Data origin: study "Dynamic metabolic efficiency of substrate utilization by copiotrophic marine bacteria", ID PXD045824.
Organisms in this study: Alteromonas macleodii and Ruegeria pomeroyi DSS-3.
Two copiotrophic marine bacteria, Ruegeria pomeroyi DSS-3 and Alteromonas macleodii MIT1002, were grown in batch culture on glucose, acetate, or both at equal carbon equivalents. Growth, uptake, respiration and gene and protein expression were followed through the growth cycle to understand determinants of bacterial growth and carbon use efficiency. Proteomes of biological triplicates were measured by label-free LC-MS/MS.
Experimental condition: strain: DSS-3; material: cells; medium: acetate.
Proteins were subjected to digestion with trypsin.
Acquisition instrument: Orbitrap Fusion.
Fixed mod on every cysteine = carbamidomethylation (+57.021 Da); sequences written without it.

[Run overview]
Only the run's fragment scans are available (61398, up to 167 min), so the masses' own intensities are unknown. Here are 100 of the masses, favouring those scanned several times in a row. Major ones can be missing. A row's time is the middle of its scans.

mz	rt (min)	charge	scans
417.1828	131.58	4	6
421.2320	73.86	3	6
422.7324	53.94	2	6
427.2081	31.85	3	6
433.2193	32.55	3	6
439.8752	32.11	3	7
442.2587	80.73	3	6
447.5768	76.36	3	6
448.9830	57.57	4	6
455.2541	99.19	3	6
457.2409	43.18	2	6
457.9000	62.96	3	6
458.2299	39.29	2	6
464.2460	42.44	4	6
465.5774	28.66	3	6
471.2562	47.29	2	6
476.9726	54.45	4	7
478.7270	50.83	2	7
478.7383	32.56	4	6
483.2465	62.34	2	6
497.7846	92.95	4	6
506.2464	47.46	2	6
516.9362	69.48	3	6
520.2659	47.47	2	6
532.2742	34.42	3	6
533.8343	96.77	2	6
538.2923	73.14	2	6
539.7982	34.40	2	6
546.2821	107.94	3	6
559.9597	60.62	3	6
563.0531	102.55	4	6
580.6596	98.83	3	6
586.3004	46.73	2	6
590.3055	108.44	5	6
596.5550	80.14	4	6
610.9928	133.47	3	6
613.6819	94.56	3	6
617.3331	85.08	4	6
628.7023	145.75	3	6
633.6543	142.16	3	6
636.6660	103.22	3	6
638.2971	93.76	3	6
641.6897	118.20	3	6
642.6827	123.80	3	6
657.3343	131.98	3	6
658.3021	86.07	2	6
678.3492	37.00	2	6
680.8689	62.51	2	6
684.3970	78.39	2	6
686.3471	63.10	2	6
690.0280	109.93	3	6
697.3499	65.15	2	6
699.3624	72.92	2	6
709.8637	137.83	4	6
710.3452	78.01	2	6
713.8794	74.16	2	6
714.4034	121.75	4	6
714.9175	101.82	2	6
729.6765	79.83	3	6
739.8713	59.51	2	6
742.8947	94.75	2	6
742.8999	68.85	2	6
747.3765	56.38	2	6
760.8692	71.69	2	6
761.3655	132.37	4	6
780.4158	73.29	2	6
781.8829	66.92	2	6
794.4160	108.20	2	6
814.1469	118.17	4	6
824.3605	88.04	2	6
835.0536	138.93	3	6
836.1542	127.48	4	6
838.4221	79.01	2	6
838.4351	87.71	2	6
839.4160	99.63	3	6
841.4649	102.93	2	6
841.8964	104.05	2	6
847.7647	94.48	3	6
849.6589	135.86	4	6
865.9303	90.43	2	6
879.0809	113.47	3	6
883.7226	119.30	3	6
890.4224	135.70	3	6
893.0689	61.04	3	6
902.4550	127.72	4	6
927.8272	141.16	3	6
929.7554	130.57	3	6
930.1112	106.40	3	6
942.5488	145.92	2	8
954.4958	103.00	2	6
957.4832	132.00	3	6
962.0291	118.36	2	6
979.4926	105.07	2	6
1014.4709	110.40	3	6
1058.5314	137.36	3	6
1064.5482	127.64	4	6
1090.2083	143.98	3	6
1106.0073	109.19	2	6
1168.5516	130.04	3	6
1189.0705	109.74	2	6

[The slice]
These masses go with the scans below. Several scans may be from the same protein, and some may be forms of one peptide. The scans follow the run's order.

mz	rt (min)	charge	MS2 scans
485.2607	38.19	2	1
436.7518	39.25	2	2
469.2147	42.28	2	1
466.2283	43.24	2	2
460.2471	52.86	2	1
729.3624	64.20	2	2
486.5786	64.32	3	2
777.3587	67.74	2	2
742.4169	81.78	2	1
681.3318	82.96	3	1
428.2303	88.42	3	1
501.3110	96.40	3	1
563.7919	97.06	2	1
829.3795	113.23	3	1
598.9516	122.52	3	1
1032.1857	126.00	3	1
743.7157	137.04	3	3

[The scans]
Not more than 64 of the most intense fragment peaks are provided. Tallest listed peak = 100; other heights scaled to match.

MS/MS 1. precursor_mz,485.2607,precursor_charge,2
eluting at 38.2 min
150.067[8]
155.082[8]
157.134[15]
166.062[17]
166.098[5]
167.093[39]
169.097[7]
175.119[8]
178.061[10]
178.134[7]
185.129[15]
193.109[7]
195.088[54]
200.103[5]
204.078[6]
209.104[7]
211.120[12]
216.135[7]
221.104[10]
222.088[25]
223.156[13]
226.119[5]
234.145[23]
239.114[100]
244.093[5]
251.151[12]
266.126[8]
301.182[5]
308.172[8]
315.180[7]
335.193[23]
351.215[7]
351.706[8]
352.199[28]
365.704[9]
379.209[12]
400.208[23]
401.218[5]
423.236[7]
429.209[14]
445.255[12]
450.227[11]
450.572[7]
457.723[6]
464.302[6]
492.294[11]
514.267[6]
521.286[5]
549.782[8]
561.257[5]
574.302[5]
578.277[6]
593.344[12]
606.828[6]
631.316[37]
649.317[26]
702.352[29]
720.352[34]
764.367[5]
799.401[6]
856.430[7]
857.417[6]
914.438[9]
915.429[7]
Fragment matches:
175.12 y1 +R
445.26 y4 +AQA
574.30 y5 +E
631.32 y6 +G
702.35 y7 +A
799.40 y8 +P
400.21 y8(2+)
856.43 y9 +G
Potential peptides: {"LGPAGEAQAR": "fairly high"}
Likely also present: THIALGHAAQDTSK (3+), giving y2 234.15, b2 239.11, y3 335.19, b3 352.20, b4 423.24, y5 578.28, b6 593.34, y6 649.32, y7 720.35, y8 857.42, y9 914.44

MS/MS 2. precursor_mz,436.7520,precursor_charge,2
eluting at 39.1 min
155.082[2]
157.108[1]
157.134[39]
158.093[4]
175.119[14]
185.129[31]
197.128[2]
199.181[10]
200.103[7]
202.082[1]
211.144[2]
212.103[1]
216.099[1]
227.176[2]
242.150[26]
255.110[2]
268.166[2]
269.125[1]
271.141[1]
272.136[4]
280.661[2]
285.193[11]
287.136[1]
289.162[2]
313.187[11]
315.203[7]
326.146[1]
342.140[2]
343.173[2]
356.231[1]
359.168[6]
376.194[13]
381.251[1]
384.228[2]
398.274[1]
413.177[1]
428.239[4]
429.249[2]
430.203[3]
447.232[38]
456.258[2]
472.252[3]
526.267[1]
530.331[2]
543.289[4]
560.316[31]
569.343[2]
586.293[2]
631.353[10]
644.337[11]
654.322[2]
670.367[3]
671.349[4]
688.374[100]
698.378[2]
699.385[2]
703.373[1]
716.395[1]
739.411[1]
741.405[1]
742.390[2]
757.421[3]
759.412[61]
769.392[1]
Fragment matches:
175.12 y1 +R
289.16 y2 +N
376.19 y3 +S
447.23 y4 +A
560.32 y5 +L
280.66 y5(2+)
631.35 y6 +A
688.37 y7 +G
759.41 y8 +A
185.13 b2 +IA
242.15 b3 +G
313.19 b4 +A
698.38 b8
157.11 y1-H2O
158.09 y1-NH3
272.14 y2-NH3
359.17 y3-NH3
430.20 y4-NH3
543.29 y5-NH3
670.37 y7-H2O
671.35 y7-NH3
741.41 y8-H2O
742.39 y8-NH3
157.13 a2
285.19 a4
428.24 p-NH3(2+)
200.10 internal-AGA
202.08 internal-SN
Potential peptides: {"IAGALASNR": "high"}

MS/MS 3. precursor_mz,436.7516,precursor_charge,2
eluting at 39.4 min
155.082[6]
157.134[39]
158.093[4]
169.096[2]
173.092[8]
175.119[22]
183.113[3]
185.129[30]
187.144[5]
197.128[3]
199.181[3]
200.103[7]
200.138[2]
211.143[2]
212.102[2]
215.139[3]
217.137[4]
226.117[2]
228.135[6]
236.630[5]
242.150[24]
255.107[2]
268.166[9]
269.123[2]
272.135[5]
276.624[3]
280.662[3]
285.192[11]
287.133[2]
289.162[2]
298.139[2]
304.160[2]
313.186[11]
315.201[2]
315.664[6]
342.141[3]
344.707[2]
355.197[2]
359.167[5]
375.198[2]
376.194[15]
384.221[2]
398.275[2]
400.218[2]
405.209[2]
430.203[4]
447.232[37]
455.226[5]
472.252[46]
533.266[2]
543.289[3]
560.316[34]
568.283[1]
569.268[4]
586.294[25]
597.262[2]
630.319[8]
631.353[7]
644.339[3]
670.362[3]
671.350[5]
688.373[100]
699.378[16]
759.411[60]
The same precursor as scan 2 and at about the same time. The peaks in common include scan 2's y2, y3, y4, y5, y5(2+), y6, y7 and y8.
Fragment matches:
175.12 y1 +R
289.16 y2 +N
376.19 y3 +S
447.23 y4 +A
560.32 y5 +L
280.66 y5(2+)
631.35 y6 +A
688.37 y7 +G
759.41 y8 +A
185.13 b2 +IA
242.15 b3 +G
313.19 b4 +A
158.09 y1-NH3
272.14 y2-NH3
359.17 y3-NH3
430.20 y4-NH3
543.29 y5-NH3
670.36 y7-H2O
671.35 y7-NH3
157.13 a2
285.19 a4
200.10 internal-AGA
Potential peptides: {"IAGALASNR": "high"}
Likely also present: ATLNPAER (2+), giving b2 173.09, y2 304.16, y3 375.20, b4 400.22, y4 472.25, y5 586.29, y6 699.38

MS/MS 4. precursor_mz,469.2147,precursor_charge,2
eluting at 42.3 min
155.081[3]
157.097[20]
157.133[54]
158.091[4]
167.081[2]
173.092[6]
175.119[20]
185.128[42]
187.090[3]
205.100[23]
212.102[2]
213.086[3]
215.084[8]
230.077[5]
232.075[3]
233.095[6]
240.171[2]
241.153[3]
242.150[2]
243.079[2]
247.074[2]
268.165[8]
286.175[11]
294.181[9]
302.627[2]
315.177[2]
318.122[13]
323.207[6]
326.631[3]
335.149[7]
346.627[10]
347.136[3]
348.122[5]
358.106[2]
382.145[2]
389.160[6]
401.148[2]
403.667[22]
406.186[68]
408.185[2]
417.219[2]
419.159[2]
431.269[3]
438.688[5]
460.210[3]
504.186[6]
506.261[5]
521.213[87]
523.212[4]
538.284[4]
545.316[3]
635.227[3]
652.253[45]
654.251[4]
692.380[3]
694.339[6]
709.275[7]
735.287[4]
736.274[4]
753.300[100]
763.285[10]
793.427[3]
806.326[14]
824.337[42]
Fragment matches:
175.12 y1 +R
335.15 y2 +C
406.19 y3 +A
521.21 y4 +D
652.25 y5 +M
326.63 y5(2+)
753.30 y6 +T
824.34 y7 +A
185.13 b2 +LA
286.18 b3 +T
417.22 b4 +M
158.09 y1-NH3
318.12 y2-NH3
389.16 y3-NH3
504.19 y4-NH3
635.23 y5-NH3
735.29 y6-H2O
736.27 y6-NH3
806.33 y7-H2O
403.67 y7-H2O(2+)
268.17 b3-H2O
157.13 a2
460.21 p-H2O(2+)
155.08 internal-AT-H2O
173.09 internal-AT
205.10 internal-TM-CO
215.08 internal-TM-H2O
232.08 internal-AC
233.10 internal-TM
247.07 internal-MD
348.12 internal-TMD
419.16 internal-ATMD
Potential peptides: {"LATMDACR": "high"}

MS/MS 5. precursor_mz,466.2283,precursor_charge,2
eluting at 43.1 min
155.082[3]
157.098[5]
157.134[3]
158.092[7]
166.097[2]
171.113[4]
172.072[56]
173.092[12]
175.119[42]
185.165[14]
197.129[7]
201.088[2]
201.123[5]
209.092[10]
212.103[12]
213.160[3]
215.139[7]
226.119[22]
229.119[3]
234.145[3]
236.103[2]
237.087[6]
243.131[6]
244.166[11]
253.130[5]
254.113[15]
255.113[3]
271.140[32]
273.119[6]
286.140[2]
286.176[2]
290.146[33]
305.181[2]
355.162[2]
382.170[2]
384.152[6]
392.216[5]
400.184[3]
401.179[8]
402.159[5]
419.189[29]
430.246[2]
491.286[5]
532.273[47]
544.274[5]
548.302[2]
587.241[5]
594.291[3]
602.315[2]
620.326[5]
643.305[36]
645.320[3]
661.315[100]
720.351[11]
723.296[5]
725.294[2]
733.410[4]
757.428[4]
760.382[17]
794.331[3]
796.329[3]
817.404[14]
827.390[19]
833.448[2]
Fragment matches:
175.12 y1 +R
290.15 y2 +D
419.19 y3 +E
532.27 y4 +I
661.32 y5 +E
760.38 y6 +V
817.40 y7 +G
172.07 b2 +NG
271.14 b3 +V
400.18 b4 +E
158.09 y1-NH3
273.12 y2-NH3
401.18 y3-H2O
402.16 y3-NH3
643.31 y5-H2O
253.13 b3-H2O
254.11 b3-NH3
382.17 b4-H2O
157.10 internal-GV
201.12 internal-VE-CO
229.12 internal-VE
286.14 internal-GVE
Potential peptides: {"NGVEIEDR": "high"}

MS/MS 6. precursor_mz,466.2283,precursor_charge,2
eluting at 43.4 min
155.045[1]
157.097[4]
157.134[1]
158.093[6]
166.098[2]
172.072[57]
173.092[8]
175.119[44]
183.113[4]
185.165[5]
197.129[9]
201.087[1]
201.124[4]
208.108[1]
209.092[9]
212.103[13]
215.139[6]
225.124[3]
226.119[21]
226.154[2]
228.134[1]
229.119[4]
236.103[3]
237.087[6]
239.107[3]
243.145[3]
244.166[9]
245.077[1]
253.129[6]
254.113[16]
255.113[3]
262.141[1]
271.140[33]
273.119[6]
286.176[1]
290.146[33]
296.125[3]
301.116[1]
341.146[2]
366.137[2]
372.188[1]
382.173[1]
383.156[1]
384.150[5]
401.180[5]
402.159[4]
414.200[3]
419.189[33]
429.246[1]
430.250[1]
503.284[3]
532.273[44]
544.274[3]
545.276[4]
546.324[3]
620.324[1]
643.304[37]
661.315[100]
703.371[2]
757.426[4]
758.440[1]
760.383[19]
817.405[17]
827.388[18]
The same precursor as scan 5 and at about the same time. Shared peaks include that scan's b3, y1, y2, y3, y4, y5, y6 and y7.
Fragment matches:
175.12 y1 +R
290.15 y2 +D
419.19 y3 +E
532.27 y4 +I
661.32 y5 +E
760.38 y6 +V
817.41 y7 +G
172.07 b2 +NG
271.14 b3 +V
158.09 y1-NH3
273.12 y2-NH3
401.18 y3-H2O
402.16 y3-NH3
643.30 y5-H2O
155.05 b2-NH3
253.13 b3-H2O
254.11 b3-NH3
382.17 b4-H2O
383.16 b4-NH3
243.15 a3
157.10 internal-GV
201.12 internal-VE-CO
229.12 internal-VE
245.08 internal-ED
Potential peptides: {"NGVEIEDR": "high"}

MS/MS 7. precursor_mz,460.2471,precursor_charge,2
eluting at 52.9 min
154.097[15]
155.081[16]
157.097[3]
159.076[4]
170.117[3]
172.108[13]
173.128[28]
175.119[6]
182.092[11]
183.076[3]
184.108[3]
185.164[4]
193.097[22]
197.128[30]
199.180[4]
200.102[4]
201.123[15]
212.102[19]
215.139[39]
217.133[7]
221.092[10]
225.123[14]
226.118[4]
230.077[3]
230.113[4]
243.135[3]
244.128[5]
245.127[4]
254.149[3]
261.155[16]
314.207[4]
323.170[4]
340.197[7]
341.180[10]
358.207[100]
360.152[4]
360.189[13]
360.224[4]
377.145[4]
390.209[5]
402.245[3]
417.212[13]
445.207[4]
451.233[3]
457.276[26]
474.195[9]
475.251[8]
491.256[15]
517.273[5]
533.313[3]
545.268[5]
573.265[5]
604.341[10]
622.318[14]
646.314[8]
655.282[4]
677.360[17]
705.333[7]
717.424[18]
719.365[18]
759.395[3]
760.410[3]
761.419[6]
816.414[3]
Fragment matches:
261.16 y2 +NK
358.21 y3 +P
457.28 y4 +V
677.36 y6 +GY
243.14 b2 +EL
244.13 y2-NH3
340.20 y3-H2O
341.18 y3-NH3
225.12 b2-H2O
445.21 b4-H2O
215.14 a2
360.19 internal-YVP
417.21 internal-GYVP
Potential peptides: {"ELGYVPNK": "high"}

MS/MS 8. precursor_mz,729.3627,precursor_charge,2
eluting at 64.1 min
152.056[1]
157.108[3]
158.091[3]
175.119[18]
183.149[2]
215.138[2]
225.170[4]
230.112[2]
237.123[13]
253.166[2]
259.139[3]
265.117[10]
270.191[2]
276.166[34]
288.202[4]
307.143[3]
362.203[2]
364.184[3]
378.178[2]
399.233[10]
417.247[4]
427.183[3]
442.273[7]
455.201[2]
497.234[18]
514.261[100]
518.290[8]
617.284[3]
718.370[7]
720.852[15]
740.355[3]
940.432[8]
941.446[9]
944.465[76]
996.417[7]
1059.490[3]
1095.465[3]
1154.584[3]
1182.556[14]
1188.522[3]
Fragment matches:
175.12 y1 +R
276.17 y2 +T
518.29 y4 +IE
718.37 y6 +AE
944.47 y8 +PE
1059.49 y9 +D
1188.52 y10 +E
270.19 b2 +RL
399.23 b3 +E
514.26 b4 +D
740.36 b6 +PE
940.43 b8 +AE
1182.56 b10 +IE
157.11 y1-H2O
158.09 y1-NH3
259.14 y2-NH3
253.17 b2-NH3
497.23 b4-NH3
720.85 p-NH3(2+)
427.18 internal-PEAE
Potential peptides: {"RLEDPEAEIETR": "high"}

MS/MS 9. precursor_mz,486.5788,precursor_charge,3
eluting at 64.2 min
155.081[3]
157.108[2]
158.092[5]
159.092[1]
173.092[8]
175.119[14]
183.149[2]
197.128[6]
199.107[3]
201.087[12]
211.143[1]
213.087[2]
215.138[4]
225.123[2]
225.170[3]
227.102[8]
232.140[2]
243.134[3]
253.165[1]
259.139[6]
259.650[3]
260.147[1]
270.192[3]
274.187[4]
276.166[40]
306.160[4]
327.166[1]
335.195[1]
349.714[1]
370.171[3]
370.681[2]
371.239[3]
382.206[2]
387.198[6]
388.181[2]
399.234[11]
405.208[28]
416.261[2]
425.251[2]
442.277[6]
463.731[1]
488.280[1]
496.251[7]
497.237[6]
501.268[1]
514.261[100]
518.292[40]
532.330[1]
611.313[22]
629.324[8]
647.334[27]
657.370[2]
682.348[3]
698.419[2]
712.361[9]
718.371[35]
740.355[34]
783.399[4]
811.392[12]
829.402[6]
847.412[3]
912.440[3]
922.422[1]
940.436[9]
Same neutral mass as scan 8, at another charge and at about the same time. Recurring here: scan 8's b3, b4, b6, b8, y1, y2, y4 and y6.
Fragment matches:
175.12 y1 +R
276.17 y2 +T
405.21 y3 +E
518.29 y4 +I
259.65 y4(2+)
647.33 y5 +E
718.37 y6 +A
847.41 y7 +E
270.19 b2 +RL
399.23 b3 +E
514.26 b4 +D
611.31 b5 +P
306.16 b5(2+)
740.36 b6 +E
370.68 b6(2+)
811.39 b7 +A
940.44 b8 +E
157.11 y1-H2O
158.09 y1-NH3
259.14 y2-NH3
387.20 y3-H2O
388.18 y3-NH3
501.27 y4-NH3
629.32 y5-H2O
829.40 y7-H2O
463.73 y8-H2O(2+)
253.17 b2-NH3
382.21 b3-NH3
496.25 b4-H2O
497.24 b4-NH3
922.42 b8-H2O
371.24 a3
712.36 a6
783.40 a7
912.44 a8
173.09 internal-EA-CO
199.11 internal-PE-CO
201.09 internal-EA
213.09 internal-DP
215.14 internal-LE-CO
225.12 internal-LE-H2O
227.10 internal-PE
243.13 internal-LE
Potential peptides: {"RLEDPEAEIETR": "high"}

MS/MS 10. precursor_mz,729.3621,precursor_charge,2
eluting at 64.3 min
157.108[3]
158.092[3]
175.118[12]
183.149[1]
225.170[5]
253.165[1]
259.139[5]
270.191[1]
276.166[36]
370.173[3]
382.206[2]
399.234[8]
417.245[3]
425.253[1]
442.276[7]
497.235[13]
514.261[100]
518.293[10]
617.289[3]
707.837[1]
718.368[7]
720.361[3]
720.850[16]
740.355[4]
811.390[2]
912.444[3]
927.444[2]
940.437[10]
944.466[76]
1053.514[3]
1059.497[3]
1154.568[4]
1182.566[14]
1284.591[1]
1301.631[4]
Same precursor as scan 8 and at about the same time. Recurring here: that scan's b8, b10, y1, y2, y4, y6, y8 and y9.
Fragment matches:
175.12 y1 +R
276.17 y2 +T
518.29 y4 +IE
718.37 y6 +AE
944.47 y8 +PE
1059.50 y9 +D
1301.63 y11 +LE
270.19 b2 +RL
399.23 b3 +E
514.26 b4 +D
740.36 b6 +PE
811.39 b7 +A
940.44 b8 +E
1053.51 b9 +I
1182.57 b10 +E
157.11 y1-H2O
158.09 y1-NH3
259.14 y2-NH3
927.44 y8-NH3
1284.59 y11-NH3
253.17 b2-NH3
382.21 b3-NH3
497.24 b4-NH3
912.44 a8
1154.57 a10
720.36 p-H2O(2+)
720.85 p-NH3(2+)
Potential peptides: {"RLEDPEAEIETR": "high"}

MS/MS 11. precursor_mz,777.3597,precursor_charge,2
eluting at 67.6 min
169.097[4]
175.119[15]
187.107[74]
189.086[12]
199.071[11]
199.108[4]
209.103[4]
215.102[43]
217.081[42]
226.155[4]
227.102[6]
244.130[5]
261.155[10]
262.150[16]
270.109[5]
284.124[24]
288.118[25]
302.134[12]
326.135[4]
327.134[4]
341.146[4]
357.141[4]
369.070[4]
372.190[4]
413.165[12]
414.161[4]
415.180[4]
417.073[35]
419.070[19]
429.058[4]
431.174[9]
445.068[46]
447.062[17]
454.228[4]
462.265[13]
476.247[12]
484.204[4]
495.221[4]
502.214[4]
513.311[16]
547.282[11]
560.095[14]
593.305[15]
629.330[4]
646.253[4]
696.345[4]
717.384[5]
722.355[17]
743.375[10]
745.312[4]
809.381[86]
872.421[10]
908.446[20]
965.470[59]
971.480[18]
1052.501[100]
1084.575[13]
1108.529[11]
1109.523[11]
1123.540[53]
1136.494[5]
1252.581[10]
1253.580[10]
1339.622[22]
Fragment matches:
175.12 y1 +R
262.15 y2 +S
462.27 y4 +TV
593.31 y5 +M
722.36 y6 +E
809.38 y7 +S
908.45 y8 +V
965.47 y9 +G
1052.50 y10 +S
1123.54 y11 +A
1252.58 y12 +E
1339.62 y13 +S
215.10 b2 +DV
302.13 b3 +S
431.17 b4 +E
502.21 b5 +A
284.12 b3-H2O
413.17 b4-H2O
484.20 b5-H2O
187.11 a2
189.09 internal-SE-CO
199.07 internal-SE-H2O
217.08 internal-SE
244.13 internal-SGV
270.11 internal-SEA-H2O
288.12 internal-SEA
1253.58 y12 13C
Potential peptides: {"DVSEASGVSEMTVSR": "high"}

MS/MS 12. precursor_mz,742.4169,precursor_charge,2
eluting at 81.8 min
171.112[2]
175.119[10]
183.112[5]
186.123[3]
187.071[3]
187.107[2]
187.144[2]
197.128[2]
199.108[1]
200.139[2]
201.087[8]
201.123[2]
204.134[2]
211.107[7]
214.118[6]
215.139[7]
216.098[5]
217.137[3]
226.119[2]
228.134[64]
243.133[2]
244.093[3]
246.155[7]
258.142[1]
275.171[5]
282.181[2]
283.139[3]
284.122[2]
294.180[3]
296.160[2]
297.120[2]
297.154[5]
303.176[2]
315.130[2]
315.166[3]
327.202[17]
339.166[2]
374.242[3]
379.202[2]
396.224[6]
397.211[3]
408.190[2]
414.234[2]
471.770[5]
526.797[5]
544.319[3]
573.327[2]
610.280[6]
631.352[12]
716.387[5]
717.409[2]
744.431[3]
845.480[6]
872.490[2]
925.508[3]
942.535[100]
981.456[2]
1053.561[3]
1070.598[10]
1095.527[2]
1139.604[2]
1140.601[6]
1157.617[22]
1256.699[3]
Fragment matches:
175.12 y1 +R
246.16 y2 +A
544.32 y5 +NAL
631.35 y6 +S
744.43 y7 +I
845.48 y8 +T
942.54 y9 +P
471.77 y9(2+)
1070.60 y10 +Q
1157.62 y11 +S
1256.70 y12 +V
228.13 b2 +LN
327.20 b3 +V
414.23 b4 +S
925.51 y9-NH3
1053.56 y10-NH3
526.80 y10-H2O(2+)
1139.60 y11-H2O
1140.60 y11-NH3
211.11 b2-NH3
396.22 b4-H2O
397.21 b4-NH3
200.14 a2
171.11 internal-PT-CO
183.11 internal-IS-H2O
186.12 internal-NV-CO
187.11 internal-VS
187.14 internal-TI-CO
197.13 internal-TI-H2O
199.11 internal-PT
201.12 internal-IS
214.12 internal-NV
215.14 internal-TI
216.10 internal-SQ
226.12 internal-QP
297.15 internal-VSQ-H2O
315.17 internal-VSQ
Potential peptides: {"LNVSQPTISNALAR": "high"}

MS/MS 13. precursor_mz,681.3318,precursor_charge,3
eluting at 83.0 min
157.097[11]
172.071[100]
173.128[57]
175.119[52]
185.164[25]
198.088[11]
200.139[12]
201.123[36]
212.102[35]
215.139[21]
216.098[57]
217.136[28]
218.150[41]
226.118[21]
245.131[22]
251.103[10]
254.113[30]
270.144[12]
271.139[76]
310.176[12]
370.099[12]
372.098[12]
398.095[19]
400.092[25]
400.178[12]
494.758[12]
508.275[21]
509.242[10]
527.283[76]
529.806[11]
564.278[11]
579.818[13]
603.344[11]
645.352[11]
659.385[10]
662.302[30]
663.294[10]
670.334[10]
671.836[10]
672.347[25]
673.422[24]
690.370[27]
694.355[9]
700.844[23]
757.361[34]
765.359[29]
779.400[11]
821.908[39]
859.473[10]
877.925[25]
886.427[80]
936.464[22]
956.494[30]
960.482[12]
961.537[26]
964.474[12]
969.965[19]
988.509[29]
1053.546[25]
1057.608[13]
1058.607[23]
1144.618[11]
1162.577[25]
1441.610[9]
Compared with scan 5, the neutral mass is about 1110.53 Da heavier. The peaks in common include that scan's b2, b3 and b4.
Fragment matches:
218.15 y2 +AK
603.34 y7
690.37 y8 +S
700.84 y13(2+)
765.36 y14(2+) +E
821.91 y15(2+) +I
886.43 y16(2+) +E
964.47 y18(2+) +GV
172.07 b2 +NG
271.14 b3 +V
400.18 b4 +E
200.14 y2-H2O
201.12 y2-NH3
877.93 y16-NH3(2+)
254.11 b3-NH3
198.09 internal-GSA-H2O
216.10 internal-GSA
Potential peptides: {"NGVEIEDREFYSGGSALAK": "high"}

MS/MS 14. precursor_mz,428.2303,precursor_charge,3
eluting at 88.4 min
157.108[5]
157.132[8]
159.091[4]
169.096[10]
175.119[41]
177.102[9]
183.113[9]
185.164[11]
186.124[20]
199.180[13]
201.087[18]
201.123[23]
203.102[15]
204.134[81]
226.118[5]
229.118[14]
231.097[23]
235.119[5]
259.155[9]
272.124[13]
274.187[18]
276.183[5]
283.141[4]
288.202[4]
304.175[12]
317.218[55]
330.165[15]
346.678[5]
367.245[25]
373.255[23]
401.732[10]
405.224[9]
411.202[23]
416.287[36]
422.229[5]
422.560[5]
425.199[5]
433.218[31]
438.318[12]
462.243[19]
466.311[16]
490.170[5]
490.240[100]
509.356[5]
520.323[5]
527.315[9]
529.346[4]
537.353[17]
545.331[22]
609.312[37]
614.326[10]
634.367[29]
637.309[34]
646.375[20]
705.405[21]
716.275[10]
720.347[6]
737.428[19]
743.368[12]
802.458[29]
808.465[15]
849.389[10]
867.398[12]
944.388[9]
Fragment matches:
204.13 y2 +GK
317.22 y3 +L
416.29 y4 +V
545.33 y5 +E
646.38 y6 +T
304.18 b2 +RF
433.22 b3 +E
490.24 b4 +G
637.31 b5 +F
867.40 b7 +TE
186.12 y2-H2O
527.32 y5-H2O
720.35 b6-H2O
849.39 b7-H2O
425.20 b7-H2O(2+)
276.18 a2
405.22 a3
462.24 a4
609.31 a5
422.23 p-H2O(3+)
201.12 internal-EV-CO
203.10 internal-TE-CO
229.12 internal-EV
231.10 internal-TE
330.17 internal-TEV
422.56 p-H2O(3+) 13C
Potential peptides: {"RFEGFTEVLGK": "high"}

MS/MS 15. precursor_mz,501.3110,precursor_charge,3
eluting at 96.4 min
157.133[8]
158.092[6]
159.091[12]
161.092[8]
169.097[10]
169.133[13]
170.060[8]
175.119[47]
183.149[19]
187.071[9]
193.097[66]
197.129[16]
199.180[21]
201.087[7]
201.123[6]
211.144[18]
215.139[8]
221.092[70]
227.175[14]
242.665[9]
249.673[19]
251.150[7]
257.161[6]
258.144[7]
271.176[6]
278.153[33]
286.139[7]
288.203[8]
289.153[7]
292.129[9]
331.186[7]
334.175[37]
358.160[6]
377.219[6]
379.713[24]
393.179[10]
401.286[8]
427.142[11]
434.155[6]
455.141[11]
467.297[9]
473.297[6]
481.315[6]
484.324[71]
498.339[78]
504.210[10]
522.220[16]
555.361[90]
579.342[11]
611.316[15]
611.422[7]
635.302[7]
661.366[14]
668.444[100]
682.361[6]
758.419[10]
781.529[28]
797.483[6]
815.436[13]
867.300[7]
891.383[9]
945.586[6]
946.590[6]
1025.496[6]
Fragment matches: nothing assigned
Potential peptides: unidentified
Seems to contain ions of: EKGENFGEIPLLR (3+), giving y1 175.12, b2 258.14, y2 288.20, y3 401.29, y4 498.34, y5 611.42, y7 797.48, b8 891.38

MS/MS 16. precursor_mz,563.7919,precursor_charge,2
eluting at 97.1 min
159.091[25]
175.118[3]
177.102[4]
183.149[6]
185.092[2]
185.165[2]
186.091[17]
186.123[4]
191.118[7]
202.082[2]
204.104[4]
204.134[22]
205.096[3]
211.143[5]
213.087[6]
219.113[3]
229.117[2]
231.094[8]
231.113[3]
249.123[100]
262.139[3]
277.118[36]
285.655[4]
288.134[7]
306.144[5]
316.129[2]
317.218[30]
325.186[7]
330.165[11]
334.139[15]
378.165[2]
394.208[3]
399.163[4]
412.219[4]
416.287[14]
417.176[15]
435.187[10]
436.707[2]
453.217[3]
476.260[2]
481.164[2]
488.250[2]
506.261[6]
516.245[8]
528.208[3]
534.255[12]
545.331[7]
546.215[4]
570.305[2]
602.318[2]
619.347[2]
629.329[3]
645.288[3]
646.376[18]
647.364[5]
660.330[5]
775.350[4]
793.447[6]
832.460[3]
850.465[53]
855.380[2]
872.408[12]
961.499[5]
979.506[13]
Compared with scan 14, this peptide measures about 156.10 Da lighter. Recurring here: that scan's y2, y3, y4, y5 and y6. Moved by the same mass: that scan's b3 to 277.12 (b2 here), b4 to 334.14 (b3 here).
Fragment matches:
204.13 y2 +GK
317.22 y3 +L
416.29 y4 +V
545.33 y5 +E
646.38 y6 +T
793.45 y7 +F
850.47 y8 +G
979.51 y9 +E
277.12 b2 +FE
334.14 b3 +G
186.12 y2-H2O
832.46 y8-H2O
961.50 y9-H2O
316.13 b3-H2O
249.12 a2
306.14 a3
177.10 internal-GF-CO
205.10 internal-GF
229.12 internal-EV
330.17 internal-TEV
378.17 internal-FTE
435.19 internal-EGFT
Potential peptides: {"FEGFTEVLGK": "high"}

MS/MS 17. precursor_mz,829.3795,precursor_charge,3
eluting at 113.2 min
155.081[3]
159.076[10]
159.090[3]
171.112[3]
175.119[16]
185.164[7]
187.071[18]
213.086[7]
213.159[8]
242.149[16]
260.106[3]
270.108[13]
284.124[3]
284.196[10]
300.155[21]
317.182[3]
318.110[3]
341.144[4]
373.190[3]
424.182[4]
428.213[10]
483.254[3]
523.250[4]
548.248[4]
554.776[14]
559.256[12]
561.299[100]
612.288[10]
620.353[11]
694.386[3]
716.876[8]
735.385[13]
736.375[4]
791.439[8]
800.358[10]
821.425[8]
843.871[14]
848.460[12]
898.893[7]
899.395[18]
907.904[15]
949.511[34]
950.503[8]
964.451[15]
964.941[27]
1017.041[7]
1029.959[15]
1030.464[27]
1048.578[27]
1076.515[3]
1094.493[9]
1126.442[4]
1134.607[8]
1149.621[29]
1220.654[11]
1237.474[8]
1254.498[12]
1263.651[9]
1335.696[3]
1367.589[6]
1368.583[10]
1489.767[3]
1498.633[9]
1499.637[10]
Fragment matches:
175.12 y1 +R
561.30 y5
554.78 y9(2+)
612.29 y10(2+) +D
800.36 y14(2+)
843.87 y15(2+) +S
907.90 y16(2+) +Q
964.45 y17(2+) +I
1029.96 y18(2+) +M
187.07 b2 +DA
300.16 b3 +L
428.21 b4 +Q
559.26 b5 +M
898.89 y16-H2O(2+)
899.40 y16-NH3(2+)
159.08 a2
213.09 internal-DP
242.15 internal-LQ
260.11 internal-QM
373.19 internal-LQM
548.25 internal-DERF
1030.46 y18(2+) 13C
Potential peptides: {"DALQMIQSGFGDDERFDPSTTR": "high"}

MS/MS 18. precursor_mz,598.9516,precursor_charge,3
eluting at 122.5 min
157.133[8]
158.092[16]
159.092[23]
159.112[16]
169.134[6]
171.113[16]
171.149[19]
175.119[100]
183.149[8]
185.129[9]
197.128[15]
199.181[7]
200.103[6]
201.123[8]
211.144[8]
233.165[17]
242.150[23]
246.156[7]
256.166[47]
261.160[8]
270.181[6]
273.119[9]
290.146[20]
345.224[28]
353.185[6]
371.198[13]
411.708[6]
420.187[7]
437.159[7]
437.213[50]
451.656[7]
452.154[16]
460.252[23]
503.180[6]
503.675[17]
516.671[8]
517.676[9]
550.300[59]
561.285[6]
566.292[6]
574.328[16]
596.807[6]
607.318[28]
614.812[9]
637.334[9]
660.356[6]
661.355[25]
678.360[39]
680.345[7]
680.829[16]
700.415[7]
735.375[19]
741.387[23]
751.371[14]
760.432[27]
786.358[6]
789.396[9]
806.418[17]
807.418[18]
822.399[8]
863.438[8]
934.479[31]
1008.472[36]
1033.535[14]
Fragment matches: nothing assigned
Potential peptides: no confident match
Seems to contain ions of: SVIHEANAEGIAAVVAQQFDVAR (4+), giving y1 175.12, y2 246.16, y3 345.22, y4 460.25, b5 566.29, y5 607.32, b6 637.33, y6 735.38, b7 751.37, y7 863.44, y8 934.48, b10 1008.47

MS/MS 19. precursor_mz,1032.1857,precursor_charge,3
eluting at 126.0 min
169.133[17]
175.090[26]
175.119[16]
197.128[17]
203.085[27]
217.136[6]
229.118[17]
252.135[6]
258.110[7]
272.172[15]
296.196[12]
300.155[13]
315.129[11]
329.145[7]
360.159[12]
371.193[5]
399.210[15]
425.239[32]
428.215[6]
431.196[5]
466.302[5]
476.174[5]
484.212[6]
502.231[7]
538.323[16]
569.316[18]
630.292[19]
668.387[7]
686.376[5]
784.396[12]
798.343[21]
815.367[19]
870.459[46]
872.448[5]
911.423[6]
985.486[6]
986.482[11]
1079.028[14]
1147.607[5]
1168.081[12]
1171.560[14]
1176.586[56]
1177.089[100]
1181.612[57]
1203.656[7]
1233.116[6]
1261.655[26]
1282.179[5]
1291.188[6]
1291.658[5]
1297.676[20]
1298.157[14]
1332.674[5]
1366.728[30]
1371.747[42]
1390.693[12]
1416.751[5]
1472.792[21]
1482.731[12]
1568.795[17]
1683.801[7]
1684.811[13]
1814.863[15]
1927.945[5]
Fragment matches:
175.12 y1 +R
399.21 y3 +SH
569.32 y5 +GI
668.39 y6 +V
870.46 y8 +AM
985.49 y9 +D
1181.61 y11 +PV
1366.73 y13 +GK
1568.80 y15 +SD
1683.80 y16 +D
1814.86 y17 +M
1927.95 y18 +I
1176.59 y22(2+)
1233.12 y23(2+) +I
1261.66 y24(2+) +G
1332.67 y26(2+) +AA
203.09 b2 +AM
431.20 b4 +LD
502.23 b5 +A
630.29 b7 +AG
1168.08 y22-NH3(2+)
175.09 a2
169.13 internal-PV-CO
197.13 internal-PV
229.12 internal-LD
258.11 internal-DAA
296.20 internal-PVV
300.16 internal-LDA
315.13 internal-DAAG
360.16 internal-MLD
371.19 internal-LDAA
425.24 internal-PVVE
538.32 internal-PVVEI
1177.09 y22(2+) 13C
1684.81 y16 13C
Potential peptides: {"AMLDAAGIPVVEIMDSDGKPVDAMVGISHR": "high"}

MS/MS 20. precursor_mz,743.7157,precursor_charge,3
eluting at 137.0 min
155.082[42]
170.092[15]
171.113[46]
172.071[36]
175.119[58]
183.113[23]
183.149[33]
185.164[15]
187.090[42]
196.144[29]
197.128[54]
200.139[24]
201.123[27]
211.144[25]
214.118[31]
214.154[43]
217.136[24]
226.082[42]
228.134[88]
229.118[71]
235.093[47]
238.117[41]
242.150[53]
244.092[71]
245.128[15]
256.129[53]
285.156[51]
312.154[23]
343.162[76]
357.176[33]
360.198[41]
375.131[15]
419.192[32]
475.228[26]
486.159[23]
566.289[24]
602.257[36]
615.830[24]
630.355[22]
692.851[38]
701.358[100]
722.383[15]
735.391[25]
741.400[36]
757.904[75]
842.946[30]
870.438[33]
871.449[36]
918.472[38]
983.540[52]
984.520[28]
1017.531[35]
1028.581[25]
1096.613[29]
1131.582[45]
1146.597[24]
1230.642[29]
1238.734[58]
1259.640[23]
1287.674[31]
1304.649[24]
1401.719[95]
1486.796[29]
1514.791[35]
Fragment matches: nothing assigned
Potential peptides: unassigned

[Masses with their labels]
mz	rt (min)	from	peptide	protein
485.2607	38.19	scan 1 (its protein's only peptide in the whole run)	LGPAGEAQAR	PIN domain-containing protein (Q5LQH1) (rests on one peptide)
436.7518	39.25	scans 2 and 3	IAGALASNR	Transcriptional regulator, LacI family (Q5LM80)
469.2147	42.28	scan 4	LATMDACR	Transcriptional regulator, LacI family (Q5LM80)
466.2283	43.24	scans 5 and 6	NGVEIEDR	Transcriptional regulator, LacI family (Q5LM80)
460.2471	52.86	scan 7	ELGYVPNK	Transcriptional regulator, LacI family (Q5LM80)
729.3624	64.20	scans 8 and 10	RLEDPEAEIETR	Transcriptional regulator, LacI family (Q5LM80)
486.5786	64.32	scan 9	RLEDPEAEIETR	Transcriptional regulator, LacI family (Q5LM80)
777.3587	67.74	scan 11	DVSEASGVSEMTVSR	Transcriptional regulator, LacI family (Q5LM80)
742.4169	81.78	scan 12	LNVSQPTISNALAR	Transcriptional regulator, LysR family (Q5LKP3)
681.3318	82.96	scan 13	NGVEIEDREFYSGGSALAK	Transcriptional regulator, LacI family (Q5LM80)
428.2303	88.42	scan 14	RFEGFTEVLGK	Transcriptional regulator, LacI family (Q5LM80)
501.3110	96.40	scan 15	not assigned	-
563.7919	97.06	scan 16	FEGFTEVLGK	Transcriptional regulator, LacI family (Q5LM80)
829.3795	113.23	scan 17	DALQMIQSGFGDDERFDPSTTR	Transcriptional regulator, LysR family (Q5LKP3)
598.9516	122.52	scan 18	not assigned	-
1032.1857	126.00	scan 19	AMLDAAGIPVVEIMDSDGKPVDAMVGISHR	Transcriptional regulator, LacI family (Q5LM80)
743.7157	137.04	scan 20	not assigned	-

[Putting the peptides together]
- Scans 2, 3, 4, 5, 6, 7, 8, 9, 10, 11, 13, 14, 16 and 19: 10 peptides of Transcriptional regulator, LacI family (SPO3684, Q5LM80). These scans cover residues 13-27, 49-65, 139-168, 202-231, 293-300 and 314-325 of its 341 residues.
- Scans 12 and 17: 2 peptides of Transcriptional regulator, LysR family (SPOA0338, Q5LKP3). These scans cover residues 30-43 and 75-96 of its 324 residues.